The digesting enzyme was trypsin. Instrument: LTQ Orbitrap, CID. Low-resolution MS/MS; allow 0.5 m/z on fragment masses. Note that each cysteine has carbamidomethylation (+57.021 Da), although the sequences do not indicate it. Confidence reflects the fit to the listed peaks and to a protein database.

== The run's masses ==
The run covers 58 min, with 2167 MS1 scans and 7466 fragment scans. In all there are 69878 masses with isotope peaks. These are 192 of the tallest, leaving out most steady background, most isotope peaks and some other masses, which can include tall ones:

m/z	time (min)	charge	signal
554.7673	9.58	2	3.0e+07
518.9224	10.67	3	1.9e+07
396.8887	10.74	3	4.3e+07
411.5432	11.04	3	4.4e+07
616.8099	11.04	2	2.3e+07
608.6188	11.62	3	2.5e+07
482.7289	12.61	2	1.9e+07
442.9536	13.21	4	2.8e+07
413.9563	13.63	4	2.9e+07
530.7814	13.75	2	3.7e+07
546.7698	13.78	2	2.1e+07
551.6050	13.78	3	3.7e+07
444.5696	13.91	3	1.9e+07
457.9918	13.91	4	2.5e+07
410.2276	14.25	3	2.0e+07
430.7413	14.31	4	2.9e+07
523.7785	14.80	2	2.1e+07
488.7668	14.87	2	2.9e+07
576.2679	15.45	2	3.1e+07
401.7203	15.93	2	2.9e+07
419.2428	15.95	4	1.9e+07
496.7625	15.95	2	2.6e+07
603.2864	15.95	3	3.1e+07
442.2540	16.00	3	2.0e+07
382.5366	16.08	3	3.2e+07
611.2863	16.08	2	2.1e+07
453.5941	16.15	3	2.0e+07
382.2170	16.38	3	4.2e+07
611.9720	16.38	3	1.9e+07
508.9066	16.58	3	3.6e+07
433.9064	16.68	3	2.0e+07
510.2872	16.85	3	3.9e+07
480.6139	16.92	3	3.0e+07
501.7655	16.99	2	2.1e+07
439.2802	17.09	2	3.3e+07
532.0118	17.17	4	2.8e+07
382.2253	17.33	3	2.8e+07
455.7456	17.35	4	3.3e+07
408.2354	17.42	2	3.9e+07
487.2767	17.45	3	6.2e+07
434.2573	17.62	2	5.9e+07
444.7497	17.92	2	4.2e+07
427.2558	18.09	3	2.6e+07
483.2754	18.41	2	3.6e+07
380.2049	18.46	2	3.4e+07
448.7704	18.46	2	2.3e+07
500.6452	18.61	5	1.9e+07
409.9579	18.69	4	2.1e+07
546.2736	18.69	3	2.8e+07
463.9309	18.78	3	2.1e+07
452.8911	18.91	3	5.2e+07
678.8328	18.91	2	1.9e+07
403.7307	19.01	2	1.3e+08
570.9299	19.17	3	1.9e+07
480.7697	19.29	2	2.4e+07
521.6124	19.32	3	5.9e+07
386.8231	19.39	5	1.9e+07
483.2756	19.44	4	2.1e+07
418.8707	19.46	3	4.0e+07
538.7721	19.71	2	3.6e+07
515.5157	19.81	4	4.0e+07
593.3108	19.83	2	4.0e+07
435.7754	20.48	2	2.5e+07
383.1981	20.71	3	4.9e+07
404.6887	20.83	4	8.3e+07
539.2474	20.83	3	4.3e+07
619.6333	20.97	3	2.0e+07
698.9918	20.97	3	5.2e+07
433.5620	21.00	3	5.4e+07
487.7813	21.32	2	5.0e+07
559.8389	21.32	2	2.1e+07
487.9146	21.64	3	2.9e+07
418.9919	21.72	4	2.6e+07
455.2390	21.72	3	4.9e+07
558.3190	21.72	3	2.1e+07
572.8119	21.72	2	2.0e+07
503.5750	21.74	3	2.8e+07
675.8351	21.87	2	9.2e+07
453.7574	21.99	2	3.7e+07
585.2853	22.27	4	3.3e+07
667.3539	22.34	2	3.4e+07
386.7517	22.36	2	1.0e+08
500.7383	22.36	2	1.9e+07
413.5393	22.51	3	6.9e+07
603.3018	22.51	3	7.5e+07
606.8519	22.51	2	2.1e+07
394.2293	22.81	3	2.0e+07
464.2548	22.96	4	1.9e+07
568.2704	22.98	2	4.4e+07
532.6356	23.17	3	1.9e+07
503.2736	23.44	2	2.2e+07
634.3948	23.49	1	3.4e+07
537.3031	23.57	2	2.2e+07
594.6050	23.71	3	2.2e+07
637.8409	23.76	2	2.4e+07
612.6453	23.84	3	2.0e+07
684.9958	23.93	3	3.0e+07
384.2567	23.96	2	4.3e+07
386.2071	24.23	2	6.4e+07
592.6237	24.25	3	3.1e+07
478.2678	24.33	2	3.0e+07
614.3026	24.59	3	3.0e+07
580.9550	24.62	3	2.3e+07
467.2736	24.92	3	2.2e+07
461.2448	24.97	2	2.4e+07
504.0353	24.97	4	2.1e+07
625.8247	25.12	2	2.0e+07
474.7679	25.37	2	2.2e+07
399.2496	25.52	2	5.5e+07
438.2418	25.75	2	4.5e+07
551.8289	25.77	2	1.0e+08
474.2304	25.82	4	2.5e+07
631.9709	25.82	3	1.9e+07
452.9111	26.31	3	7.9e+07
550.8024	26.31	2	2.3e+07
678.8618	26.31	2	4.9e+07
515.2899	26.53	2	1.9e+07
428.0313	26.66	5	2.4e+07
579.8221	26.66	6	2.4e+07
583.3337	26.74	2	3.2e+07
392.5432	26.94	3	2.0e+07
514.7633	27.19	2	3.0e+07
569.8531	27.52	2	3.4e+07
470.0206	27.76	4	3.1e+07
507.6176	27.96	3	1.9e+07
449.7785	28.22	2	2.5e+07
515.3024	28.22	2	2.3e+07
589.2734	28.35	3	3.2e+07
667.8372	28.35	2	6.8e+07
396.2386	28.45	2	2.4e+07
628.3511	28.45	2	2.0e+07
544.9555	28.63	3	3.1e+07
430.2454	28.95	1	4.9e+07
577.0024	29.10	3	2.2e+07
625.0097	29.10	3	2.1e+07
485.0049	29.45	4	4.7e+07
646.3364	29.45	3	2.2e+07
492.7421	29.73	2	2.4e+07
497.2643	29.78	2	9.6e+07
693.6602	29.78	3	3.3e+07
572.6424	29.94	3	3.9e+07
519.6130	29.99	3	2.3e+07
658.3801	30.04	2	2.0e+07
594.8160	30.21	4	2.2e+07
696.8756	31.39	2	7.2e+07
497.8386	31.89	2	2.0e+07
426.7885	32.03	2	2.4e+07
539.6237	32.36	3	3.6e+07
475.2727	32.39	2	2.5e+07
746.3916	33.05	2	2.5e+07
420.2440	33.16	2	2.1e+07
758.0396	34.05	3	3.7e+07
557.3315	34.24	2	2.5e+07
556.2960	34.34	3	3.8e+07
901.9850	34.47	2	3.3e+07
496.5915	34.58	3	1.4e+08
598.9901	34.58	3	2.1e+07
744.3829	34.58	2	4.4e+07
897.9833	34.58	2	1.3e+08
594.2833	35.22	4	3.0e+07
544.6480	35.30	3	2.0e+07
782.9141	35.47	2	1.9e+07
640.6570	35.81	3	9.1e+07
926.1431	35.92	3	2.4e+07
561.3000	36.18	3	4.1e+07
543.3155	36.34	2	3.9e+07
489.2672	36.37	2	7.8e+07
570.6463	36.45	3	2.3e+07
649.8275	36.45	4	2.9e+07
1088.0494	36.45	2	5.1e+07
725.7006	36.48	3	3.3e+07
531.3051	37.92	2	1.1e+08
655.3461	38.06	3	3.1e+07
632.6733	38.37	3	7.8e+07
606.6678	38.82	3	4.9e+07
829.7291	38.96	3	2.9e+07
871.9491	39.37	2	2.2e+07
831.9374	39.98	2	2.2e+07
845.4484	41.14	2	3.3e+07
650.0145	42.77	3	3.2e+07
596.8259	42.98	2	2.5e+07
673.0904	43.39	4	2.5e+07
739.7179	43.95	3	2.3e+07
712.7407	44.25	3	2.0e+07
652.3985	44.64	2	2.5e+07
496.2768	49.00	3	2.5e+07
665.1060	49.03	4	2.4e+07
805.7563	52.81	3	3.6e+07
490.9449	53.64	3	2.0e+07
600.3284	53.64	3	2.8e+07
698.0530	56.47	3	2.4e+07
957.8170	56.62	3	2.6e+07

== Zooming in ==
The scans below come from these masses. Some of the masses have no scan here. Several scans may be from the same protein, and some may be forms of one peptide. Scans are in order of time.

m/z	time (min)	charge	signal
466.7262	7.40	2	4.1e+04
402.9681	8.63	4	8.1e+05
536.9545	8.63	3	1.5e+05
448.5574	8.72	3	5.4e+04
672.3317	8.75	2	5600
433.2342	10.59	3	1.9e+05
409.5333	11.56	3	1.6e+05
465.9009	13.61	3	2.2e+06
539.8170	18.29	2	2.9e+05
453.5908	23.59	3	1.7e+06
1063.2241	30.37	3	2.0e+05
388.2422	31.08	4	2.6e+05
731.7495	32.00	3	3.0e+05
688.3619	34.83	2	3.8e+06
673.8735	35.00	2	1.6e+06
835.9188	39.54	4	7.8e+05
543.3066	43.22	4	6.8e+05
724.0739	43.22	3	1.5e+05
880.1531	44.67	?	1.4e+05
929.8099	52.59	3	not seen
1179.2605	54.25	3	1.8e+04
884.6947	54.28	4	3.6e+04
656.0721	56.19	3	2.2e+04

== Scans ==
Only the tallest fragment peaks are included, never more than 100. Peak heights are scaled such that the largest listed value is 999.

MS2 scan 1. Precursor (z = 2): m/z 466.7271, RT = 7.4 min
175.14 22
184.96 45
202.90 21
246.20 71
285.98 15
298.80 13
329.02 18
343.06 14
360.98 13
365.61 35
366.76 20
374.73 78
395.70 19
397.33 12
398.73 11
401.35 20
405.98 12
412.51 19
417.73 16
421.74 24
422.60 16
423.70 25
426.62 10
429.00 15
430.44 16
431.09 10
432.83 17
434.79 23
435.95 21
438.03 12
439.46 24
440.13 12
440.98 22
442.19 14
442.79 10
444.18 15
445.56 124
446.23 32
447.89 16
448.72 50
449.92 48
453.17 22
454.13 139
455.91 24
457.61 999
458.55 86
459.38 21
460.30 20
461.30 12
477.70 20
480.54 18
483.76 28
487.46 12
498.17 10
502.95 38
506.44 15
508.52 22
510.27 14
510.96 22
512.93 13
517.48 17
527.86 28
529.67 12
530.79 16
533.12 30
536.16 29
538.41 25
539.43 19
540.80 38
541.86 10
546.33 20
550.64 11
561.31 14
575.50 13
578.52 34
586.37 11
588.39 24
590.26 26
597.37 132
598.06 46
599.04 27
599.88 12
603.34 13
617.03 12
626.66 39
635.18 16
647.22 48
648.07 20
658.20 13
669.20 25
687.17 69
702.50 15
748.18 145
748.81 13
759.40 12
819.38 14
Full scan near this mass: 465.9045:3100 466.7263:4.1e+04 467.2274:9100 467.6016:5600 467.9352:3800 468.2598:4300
Assigned peaks: 175.14 y1, 246.20 y2, 533.12 y5, 647.22 y7, 748.18 y8, 184.96 b2, 687.17 b8, 669.20 b8-18, 457.61 precursor-18^2, 648.07 y7+i
Call: IATGGGDDAR (99%)

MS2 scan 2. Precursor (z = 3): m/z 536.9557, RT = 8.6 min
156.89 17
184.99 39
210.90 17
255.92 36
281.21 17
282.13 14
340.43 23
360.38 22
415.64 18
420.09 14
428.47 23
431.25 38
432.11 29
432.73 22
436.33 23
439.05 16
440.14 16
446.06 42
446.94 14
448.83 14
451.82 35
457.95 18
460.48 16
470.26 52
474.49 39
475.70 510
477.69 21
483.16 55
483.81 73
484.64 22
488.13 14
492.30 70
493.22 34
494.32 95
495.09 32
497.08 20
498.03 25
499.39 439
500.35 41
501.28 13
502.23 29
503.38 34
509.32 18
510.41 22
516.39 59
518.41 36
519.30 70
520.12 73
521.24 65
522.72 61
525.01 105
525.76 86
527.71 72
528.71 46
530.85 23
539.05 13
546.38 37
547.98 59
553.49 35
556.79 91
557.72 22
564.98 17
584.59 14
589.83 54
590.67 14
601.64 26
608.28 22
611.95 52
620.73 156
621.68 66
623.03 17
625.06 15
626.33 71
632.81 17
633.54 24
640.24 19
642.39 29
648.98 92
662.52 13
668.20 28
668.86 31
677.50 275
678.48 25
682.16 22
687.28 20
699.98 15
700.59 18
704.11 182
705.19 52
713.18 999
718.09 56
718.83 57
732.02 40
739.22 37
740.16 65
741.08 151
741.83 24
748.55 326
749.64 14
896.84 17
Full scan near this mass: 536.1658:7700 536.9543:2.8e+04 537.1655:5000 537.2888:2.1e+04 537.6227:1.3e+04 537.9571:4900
Assigned peaks: 431.25 y3, 546.38 y4, 556.79 y9^2, 620.73 y10^2, 677.50 y11^2, 713.18 y12^2, 475.70 y12^3, 748.55 y13^2, 499.39 y13^3, 626.33 b6, 704.11 y12-18^2
Call: LAALKEQHGDDRQK (99%)

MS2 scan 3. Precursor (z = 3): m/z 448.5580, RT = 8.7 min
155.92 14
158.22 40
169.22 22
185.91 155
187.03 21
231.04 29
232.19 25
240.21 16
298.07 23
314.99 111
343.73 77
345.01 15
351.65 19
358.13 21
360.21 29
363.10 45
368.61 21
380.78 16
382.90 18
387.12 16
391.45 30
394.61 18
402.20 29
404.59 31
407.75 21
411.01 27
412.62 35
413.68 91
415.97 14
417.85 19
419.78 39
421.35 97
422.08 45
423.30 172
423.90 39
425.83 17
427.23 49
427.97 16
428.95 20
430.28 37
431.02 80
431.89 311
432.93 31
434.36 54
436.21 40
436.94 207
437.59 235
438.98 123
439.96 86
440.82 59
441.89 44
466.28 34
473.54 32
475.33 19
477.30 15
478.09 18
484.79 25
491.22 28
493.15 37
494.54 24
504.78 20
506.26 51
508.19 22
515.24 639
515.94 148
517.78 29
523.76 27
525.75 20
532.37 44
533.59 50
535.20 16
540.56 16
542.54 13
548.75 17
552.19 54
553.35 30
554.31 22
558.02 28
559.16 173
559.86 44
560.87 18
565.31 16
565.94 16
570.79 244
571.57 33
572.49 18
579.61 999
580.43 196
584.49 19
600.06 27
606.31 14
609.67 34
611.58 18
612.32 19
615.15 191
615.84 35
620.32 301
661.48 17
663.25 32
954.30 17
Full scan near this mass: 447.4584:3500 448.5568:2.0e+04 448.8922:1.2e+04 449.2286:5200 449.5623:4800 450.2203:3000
Assigned peaks: 402.20 y8^2, 515.24 y10^2, 579.61 y11^2, 615.15 y12^2, 185.91 b2, 314.99 b3, 570.79 y11-18^2
Call: NAEPEAAKSAAER (99%)

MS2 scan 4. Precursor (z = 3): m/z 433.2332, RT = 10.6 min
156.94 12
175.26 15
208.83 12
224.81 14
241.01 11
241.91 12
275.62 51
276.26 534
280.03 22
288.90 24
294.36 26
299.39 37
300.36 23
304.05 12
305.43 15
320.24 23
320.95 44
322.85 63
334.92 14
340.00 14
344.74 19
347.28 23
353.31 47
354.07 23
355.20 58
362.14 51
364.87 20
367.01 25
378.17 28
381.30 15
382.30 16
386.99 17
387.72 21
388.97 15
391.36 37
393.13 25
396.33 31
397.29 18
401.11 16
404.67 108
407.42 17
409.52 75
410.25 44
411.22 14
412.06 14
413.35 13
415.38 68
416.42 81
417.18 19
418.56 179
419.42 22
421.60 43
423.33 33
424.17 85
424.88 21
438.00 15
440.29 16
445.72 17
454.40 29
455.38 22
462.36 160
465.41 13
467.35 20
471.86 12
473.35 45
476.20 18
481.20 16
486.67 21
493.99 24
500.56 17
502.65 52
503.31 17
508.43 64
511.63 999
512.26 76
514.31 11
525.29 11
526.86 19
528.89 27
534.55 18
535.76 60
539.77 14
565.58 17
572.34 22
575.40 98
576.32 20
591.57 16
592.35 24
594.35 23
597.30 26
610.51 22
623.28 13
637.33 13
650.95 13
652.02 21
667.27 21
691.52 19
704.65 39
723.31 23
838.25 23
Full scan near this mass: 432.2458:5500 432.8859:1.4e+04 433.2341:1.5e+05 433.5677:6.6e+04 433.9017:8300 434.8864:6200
Assigned peaks: 276.26 y2, 391.36 y3, 462.36 y4, 575.40 y5, 467.35 y8^2, 594.35 b5, 418.56 b7^2, 511.63 b9^2, 576.32 y5+i
Call: HKVTQEIADTR (99%)

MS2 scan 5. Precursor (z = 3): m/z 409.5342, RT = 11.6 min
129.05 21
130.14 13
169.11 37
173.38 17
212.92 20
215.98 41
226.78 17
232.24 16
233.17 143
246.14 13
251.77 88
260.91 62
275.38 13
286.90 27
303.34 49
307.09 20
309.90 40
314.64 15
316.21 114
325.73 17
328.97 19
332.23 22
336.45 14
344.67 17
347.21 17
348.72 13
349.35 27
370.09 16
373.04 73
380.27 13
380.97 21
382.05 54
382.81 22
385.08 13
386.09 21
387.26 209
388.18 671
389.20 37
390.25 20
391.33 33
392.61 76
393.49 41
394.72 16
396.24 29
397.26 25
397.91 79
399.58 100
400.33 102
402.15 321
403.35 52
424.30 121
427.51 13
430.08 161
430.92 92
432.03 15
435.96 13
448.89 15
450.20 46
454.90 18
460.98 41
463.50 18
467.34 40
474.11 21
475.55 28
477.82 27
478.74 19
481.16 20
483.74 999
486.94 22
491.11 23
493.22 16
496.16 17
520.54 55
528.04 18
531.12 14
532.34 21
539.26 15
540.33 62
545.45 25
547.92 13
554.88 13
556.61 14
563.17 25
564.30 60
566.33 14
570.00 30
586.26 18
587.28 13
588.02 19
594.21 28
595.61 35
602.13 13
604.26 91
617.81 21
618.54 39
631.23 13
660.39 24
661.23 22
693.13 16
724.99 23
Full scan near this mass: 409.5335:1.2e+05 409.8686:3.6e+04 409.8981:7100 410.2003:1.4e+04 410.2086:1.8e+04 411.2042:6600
Assigned peaks: 251.77 y5^2, 316.21 y6^2, 402.15 y8^2, 483.74 y9^2, 424.30 b3, 481.16 b4, 233.17 a2
Call: M(+15.99)IYGDEAKAGR (99%)

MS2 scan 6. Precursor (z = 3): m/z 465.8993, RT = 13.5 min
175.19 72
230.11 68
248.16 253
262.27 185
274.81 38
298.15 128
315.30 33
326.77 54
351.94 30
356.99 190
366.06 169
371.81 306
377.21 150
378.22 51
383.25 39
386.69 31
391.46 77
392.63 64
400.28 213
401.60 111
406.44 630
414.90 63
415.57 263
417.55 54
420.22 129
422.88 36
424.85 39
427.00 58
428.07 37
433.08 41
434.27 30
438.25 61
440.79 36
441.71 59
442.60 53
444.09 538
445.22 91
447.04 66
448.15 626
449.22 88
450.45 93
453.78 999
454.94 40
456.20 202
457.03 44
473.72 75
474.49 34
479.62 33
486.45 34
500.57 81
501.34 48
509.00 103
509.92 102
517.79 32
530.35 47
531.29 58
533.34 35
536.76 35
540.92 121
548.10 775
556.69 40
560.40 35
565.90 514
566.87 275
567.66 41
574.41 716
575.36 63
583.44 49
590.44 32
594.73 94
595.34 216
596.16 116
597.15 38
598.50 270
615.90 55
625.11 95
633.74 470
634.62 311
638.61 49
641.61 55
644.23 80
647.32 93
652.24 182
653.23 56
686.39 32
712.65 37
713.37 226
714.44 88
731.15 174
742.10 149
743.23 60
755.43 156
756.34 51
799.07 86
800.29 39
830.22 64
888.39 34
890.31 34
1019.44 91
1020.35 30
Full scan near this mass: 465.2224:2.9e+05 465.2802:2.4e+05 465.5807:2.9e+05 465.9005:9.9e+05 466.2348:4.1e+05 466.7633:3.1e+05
Assigned peaks: 175.19 y1, 509.00 y4, 548.10 y10^2, 531.29 b5, 644.23 b6, 444.09 b9^2
Call: QGDMVLVGSNYGR (85%) / other (15%)

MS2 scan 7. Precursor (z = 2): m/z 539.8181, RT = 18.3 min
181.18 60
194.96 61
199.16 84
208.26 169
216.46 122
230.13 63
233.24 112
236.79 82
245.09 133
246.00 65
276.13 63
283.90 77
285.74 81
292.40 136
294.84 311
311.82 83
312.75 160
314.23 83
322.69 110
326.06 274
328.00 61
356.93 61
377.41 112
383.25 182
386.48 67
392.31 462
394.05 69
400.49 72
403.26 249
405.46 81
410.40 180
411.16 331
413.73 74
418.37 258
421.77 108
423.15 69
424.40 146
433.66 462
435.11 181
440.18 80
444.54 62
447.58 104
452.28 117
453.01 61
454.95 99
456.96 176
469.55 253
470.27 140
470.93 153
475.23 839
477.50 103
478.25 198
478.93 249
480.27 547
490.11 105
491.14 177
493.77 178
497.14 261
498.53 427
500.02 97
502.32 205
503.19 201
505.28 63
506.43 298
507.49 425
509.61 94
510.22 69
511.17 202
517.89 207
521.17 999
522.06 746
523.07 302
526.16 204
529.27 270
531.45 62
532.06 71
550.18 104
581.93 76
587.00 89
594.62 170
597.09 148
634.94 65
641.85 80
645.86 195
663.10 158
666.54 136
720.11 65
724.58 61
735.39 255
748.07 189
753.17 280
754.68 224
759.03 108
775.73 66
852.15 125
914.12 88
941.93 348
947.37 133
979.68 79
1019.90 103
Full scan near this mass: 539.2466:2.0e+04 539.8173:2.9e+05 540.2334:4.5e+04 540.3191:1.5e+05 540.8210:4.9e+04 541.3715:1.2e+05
Assigned peaks: 276.13 y2, 753.17 y7, 433.66 y8^2, 326.06 b3, 383.25 b4, 480.27 b5, 194.96 b2-18
Call: VLLGPHVSEK (30%) / other (70%)

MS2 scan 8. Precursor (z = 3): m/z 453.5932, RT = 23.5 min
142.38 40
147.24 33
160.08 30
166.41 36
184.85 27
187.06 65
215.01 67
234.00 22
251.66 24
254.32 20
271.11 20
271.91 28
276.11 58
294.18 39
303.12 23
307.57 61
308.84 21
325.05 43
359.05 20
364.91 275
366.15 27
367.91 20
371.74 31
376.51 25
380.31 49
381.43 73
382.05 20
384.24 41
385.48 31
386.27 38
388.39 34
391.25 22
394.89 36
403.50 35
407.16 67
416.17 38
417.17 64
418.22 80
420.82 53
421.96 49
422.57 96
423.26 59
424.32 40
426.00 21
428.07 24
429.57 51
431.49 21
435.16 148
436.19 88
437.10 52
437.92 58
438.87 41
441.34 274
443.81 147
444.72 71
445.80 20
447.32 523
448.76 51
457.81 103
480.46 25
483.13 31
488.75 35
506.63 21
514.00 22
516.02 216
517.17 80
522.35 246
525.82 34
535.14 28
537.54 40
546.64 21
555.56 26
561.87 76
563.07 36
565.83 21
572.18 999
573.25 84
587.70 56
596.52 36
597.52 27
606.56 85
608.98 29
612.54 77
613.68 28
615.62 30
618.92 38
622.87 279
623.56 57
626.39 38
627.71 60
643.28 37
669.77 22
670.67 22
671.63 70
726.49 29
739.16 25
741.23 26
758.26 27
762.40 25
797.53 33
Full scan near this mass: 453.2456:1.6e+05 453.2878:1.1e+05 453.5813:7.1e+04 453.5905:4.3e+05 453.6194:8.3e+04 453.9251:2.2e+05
Assigned peaks: 276.11 y2, 422.57 y8^2, 572.18 y12^2, 441.34 b10-18^2
Call: KSAAASALAKSPEK (35%) / other (65%)

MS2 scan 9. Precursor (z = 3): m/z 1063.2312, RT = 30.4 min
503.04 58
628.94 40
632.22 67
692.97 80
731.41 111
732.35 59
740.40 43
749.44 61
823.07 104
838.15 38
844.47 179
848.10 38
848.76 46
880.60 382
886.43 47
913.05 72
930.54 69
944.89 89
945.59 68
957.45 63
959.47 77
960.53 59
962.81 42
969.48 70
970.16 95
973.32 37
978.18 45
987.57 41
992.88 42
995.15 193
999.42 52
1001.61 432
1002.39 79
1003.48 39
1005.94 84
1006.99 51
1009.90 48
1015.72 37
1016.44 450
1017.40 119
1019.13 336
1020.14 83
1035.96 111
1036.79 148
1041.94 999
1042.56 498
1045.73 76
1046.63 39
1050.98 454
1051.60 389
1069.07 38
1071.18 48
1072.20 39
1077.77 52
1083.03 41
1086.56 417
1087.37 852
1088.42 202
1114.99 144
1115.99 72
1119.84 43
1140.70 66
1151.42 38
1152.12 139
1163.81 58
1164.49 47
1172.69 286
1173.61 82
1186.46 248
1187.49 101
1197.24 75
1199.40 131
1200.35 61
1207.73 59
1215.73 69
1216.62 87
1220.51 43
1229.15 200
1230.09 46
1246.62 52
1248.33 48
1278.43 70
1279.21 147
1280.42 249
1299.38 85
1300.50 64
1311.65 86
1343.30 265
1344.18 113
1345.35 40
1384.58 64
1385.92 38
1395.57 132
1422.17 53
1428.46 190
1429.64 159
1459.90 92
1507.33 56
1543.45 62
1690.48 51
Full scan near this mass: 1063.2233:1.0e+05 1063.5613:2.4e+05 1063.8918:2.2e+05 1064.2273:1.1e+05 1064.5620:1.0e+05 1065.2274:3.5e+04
Assigned peaks: 731.41 y7, 844.47 y8, 957.45 y9, 1086.56 y10, 944.89 y24^3, 1051.60 b17^2, 1229.15 b20^2, 1507.33 b26^2, 1042.56 b17-18^2, 1172.69 b19^2 or y20-18^2, 732.35 y7+i
Call: LLEVELEEKHDVYIYEVELLTVEGVAR (60%) / other (40%)

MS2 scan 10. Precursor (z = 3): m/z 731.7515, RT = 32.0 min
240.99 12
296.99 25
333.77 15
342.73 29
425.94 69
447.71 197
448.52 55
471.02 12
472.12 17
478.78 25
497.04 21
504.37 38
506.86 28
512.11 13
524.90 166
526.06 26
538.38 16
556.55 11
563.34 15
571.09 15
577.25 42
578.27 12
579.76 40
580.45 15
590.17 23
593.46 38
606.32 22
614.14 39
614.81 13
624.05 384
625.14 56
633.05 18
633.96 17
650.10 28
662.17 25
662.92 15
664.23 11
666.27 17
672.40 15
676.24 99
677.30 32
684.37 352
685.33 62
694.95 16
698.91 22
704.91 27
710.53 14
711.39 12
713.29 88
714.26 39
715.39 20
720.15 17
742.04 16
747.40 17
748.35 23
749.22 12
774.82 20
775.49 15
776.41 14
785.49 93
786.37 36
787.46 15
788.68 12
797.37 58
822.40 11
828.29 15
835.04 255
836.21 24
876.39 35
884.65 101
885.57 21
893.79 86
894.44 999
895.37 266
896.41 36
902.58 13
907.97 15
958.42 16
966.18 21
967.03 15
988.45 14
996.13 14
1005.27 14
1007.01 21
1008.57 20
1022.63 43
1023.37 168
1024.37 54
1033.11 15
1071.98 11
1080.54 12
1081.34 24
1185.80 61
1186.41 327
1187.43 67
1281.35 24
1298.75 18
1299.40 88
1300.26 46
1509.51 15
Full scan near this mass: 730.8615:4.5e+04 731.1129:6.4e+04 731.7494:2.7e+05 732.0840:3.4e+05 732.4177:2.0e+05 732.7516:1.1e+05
Assigned peaks: 684.37 y7, 342.73 y7^2, 797.37 y8, 894.44 y9, 447.71 y9^2, 504.37 y10^2, 614.14 y12^2, 785.49 y15^2, 835.04 y16^2, 884.65 y17^2, 296.99 b3, 425.94 b4, 524.90 b5, 624.05 b6, 966.18 b9, 1023.37 b10, 1186.41 b11, 1299.40 b12, 650.10 b12^2, 698.91 b13^2, 876.39 y9-18, 497.04 a5, 526.06 b5+i, 625.14 b6+i, 685.33 y7+i, 895.37 y9+i, 967.03 b9+i, 1024.37 b10+i, 1187.43 b11+i, 1300.26 b12+i
Call: (-17.03)-QGQEVVVKDGYIPLPAKVAAK (99%)

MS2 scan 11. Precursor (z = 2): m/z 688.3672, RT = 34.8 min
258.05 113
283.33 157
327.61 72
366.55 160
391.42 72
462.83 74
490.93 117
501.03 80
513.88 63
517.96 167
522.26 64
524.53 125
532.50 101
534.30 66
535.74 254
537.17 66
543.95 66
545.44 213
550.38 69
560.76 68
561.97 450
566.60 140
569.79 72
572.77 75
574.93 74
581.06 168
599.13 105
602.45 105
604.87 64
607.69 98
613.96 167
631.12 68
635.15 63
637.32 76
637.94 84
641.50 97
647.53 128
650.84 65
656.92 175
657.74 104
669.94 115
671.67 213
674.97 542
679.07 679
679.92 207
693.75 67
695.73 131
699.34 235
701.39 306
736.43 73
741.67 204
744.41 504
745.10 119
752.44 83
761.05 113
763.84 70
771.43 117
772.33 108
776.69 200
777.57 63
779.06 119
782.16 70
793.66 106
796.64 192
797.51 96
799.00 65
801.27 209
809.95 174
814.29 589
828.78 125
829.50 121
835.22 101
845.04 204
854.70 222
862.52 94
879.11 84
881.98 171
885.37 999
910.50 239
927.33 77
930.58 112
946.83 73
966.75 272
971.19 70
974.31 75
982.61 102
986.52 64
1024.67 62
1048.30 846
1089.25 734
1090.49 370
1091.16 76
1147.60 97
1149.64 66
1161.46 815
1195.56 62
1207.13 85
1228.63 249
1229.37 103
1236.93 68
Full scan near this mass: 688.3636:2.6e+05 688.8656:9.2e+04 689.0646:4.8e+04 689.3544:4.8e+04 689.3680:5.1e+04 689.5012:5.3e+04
Assigned peaks: -
Call: no confident match

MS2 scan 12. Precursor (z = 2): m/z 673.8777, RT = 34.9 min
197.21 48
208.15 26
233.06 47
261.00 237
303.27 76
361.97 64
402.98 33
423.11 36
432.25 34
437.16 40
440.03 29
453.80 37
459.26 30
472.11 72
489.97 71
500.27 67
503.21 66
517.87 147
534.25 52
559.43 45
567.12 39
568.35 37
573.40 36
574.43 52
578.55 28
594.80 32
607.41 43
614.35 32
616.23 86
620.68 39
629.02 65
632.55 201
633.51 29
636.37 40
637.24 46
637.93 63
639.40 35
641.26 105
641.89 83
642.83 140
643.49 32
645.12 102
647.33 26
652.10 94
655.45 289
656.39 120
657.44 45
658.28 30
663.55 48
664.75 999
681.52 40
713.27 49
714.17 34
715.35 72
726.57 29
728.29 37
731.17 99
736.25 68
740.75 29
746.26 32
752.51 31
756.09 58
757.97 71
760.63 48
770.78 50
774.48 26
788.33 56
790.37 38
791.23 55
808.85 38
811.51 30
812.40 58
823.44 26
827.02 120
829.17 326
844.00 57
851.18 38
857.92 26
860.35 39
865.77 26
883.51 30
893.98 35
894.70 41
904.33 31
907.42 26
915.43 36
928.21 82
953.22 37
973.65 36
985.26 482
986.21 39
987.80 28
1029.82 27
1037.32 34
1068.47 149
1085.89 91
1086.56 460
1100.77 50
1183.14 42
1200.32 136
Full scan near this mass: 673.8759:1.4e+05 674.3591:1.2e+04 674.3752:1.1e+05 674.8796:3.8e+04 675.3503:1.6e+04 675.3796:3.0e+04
Assigned peaks: -
Call: not identified

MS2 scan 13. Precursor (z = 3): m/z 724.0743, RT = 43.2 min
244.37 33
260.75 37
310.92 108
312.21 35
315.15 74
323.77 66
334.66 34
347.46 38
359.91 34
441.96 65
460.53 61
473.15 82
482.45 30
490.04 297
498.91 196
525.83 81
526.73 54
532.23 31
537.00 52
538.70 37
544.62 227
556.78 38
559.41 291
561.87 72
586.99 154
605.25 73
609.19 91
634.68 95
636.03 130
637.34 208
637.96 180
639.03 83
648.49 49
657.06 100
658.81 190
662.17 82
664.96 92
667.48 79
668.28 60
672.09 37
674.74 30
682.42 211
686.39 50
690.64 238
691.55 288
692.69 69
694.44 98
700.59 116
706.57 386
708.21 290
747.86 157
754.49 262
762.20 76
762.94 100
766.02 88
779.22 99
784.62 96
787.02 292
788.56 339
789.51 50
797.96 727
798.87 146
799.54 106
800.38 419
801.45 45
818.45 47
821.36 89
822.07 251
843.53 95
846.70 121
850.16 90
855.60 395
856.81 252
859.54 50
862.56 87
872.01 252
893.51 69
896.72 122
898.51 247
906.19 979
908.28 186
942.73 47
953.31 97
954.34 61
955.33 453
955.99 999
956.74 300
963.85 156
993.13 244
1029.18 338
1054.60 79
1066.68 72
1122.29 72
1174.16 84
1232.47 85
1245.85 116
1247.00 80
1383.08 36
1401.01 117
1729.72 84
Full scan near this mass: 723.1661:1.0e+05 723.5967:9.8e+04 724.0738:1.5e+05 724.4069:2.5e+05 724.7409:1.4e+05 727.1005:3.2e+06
Assigned peaks: 788.56 y7, 634.68 y11^2, 797.96 y14^2, 855.60 y15^2, 906.19 y16^2, 955.99 y17^2, 1029.18 y18^2, 1245.85 b11, 799.54 b14^2, 498.91 y9^2 or y13^3, 789.51 y7+i, 1247.00 b11+i
Call: IFVTDTILRDAHQSLLATR (99%)

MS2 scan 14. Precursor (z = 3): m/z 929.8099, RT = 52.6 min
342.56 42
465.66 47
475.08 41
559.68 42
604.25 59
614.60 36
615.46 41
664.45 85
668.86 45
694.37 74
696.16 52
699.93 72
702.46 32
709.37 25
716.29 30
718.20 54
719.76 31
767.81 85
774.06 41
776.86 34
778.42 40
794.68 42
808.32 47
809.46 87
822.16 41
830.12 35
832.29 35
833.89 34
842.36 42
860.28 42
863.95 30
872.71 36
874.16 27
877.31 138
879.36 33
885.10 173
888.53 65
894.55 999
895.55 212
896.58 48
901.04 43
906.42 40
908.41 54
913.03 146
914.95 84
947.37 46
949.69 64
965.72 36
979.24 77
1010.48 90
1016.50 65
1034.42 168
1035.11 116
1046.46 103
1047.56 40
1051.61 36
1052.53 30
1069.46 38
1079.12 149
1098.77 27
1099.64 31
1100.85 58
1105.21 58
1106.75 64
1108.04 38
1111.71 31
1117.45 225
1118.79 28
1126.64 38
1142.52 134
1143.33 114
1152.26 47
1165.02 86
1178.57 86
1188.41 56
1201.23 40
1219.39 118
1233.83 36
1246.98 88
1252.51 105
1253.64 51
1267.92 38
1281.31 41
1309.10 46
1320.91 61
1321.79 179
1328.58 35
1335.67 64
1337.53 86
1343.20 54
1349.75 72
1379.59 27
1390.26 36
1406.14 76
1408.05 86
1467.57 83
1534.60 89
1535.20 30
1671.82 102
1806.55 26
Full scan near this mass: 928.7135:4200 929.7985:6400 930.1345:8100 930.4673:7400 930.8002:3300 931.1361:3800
Assigned peaks: 604.25 y5, 947.37 y8, 1034.42 y9, 1252.51 y11, 1343.20 y24^2, 1046.46 b9, 1117.45 b10, 1335.67 b12, 1534.60 b14, 767.81 b14^2, 877.31 b16^2, 1016.50 y9-18, 1142.52 y20-18^2, 1047.56 b9+i, 1253.64 y11+i
Call: TALAQYRELAAFAQFASDLDEATRK as its M+1 isotope (45%) / TALAQYRELAAFAQ(+0.98)FASDLDEATRK (30%) / other (25%)
Either deamidation, or the instrument picked a heavier isotope.

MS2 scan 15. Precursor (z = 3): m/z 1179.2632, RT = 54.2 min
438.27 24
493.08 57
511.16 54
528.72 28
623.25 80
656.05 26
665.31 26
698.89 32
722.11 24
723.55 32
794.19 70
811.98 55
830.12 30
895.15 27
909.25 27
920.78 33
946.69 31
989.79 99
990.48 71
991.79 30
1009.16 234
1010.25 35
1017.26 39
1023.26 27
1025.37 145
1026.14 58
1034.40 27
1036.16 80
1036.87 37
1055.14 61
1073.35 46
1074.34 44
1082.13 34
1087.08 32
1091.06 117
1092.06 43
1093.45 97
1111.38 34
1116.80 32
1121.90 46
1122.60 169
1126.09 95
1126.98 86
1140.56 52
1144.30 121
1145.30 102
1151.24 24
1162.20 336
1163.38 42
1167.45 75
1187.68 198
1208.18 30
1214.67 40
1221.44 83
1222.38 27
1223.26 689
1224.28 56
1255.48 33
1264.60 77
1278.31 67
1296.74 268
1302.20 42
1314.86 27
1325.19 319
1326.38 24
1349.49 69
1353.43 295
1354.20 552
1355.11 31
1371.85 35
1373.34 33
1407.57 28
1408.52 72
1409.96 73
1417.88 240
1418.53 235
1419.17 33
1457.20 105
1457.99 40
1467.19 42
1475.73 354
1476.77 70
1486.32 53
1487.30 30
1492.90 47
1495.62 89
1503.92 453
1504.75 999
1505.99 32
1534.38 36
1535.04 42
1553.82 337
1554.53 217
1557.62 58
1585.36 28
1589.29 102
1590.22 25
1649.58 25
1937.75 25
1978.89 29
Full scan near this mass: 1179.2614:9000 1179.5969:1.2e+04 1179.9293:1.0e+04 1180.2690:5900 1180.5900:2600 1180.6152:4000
Assigned peaks: 623.25 y6, 722.11 y7, 1009.16 y10, 1221.44 y12, 1349.49 y13, 1978.89 y19, 989.79 y19^2, 1025.37 y20^2, 1187.68 y23^2, 1223.26 y24^2, 1296.74 y25^2, 1325.19 y26^2, 1353.43 y27^2, 1417.88 y28^2, 1475.73 y29^2, 1503.92 y30^2, 1553.82 y31^2, 1036.16 y31^3, 1589.29 y32^2, 830.12 b9, 1091.06 b12, 1162.20 b13, 1373.34 b15, 1486.32 b16, 1557.62 b17, 1407.57 b29^2, 1457.20 b30^2, 1144.30 b13-18, 1122.60 y34^3 or y11, 1495.62 y30-17^2 or y30-18^2, 1010.25 y10+i, 1092.06 b12+i, 1145.30 b13-18+i, 1163.38 b13+i, 1222.38 y12+i, 1487.30 b16+i
Call: GLSTAVGDEGGFAPNLASNEDALKVISEAVANAGYK (99%)

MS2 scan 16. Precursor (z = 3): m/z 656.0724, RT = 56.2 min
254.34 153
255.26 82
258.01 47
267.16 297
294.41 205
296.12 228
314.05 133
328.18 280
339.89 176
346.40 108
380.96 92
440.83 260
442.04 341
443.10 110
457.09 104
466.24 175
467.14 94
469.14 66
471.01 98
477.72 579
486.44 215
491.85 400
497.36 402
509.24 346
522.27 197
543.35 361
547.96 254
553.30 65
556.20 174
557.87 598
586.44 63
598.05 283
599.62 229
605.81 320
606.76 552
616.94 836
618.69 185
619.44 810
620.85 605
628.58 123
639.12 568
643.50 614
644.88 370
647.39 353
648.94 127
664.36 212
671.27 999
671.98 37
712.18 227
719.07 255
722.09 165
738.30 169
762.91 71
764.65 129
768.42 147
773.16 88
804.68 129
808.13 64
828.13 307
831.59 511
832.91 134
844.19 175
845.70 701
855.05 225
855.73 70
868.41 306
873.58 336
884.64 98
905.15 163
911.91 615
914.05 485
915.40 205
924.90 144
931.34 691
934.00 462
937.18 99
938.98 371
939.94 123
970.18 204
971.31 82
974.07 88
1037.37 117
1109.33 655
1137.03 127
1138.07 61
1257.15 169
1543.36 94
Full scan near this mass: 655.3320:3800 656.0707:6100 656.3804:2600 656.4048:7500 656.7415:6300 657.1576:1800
Assigned peaks: 606.76 y11^2, 762.91 y14^2, 509.24 y14^3, 855.05 y16^2, 934.00 y18^2, 258.01 b3, 543.35 b6, 1109.33 b11, 619.44 b12^2, 469.14 y13-18^3, 924.90 y18-18^2, 442.04 b5 or b9^2, 712.18 y13^2 or y7-17
Call: VGTIATVLQLLKLPDGTVK (98%)

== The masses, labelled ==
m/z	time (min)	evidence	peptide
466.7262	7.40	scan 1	IATGGGDDAR
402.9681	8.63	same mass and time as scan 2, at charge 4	LAALKEQHGDDRQK
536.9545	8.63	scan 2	LAALKEQHGDDRQK
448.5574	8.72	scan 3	NAEPEAAKSAAER
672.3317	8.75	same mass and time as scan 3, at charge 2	NAEPEAAKSAAER
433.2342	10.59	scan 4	HKVTQEIADTR
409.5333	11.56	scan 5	M(+15.99)IYGDEAKAGR
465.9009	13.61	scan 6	QGDMVLVGSNYGR
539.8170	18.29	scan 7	VLLGPHVSEK (only a guess)
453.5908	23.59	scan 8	KSAAASALAKSPEK (only a guess)
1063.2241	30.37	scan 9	LLEVELEEKHDVYIYEVELLTVEGVAR (uncertain)
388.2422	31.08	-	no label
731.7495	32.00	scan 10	(-17.03)-QGQEVVVKDGYIPLPAKVAAK
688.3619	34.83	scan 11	no label
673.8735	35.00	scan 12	no label
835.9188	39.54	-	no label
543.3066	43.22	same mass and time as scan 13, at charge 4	IFVTDTILRDAHQSLLATR
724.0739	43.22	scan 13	IFVTDTILRDAHQSLLATR
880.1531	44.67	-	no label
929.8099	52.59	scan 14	TALAQYRELAAFAQFASDLDEATRK as its M+1 isotope (only a guess)
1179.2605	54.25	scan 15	GLSTAVGDEGGFAPNLASNEDALKVISEAVANAGYK
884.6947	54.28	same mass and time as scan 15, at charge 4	GLSTAVGDEGGFAPNLASNEDALKVISEAVANAGYK
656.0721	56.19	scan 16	VGTIATVLQLLKLPDGTVK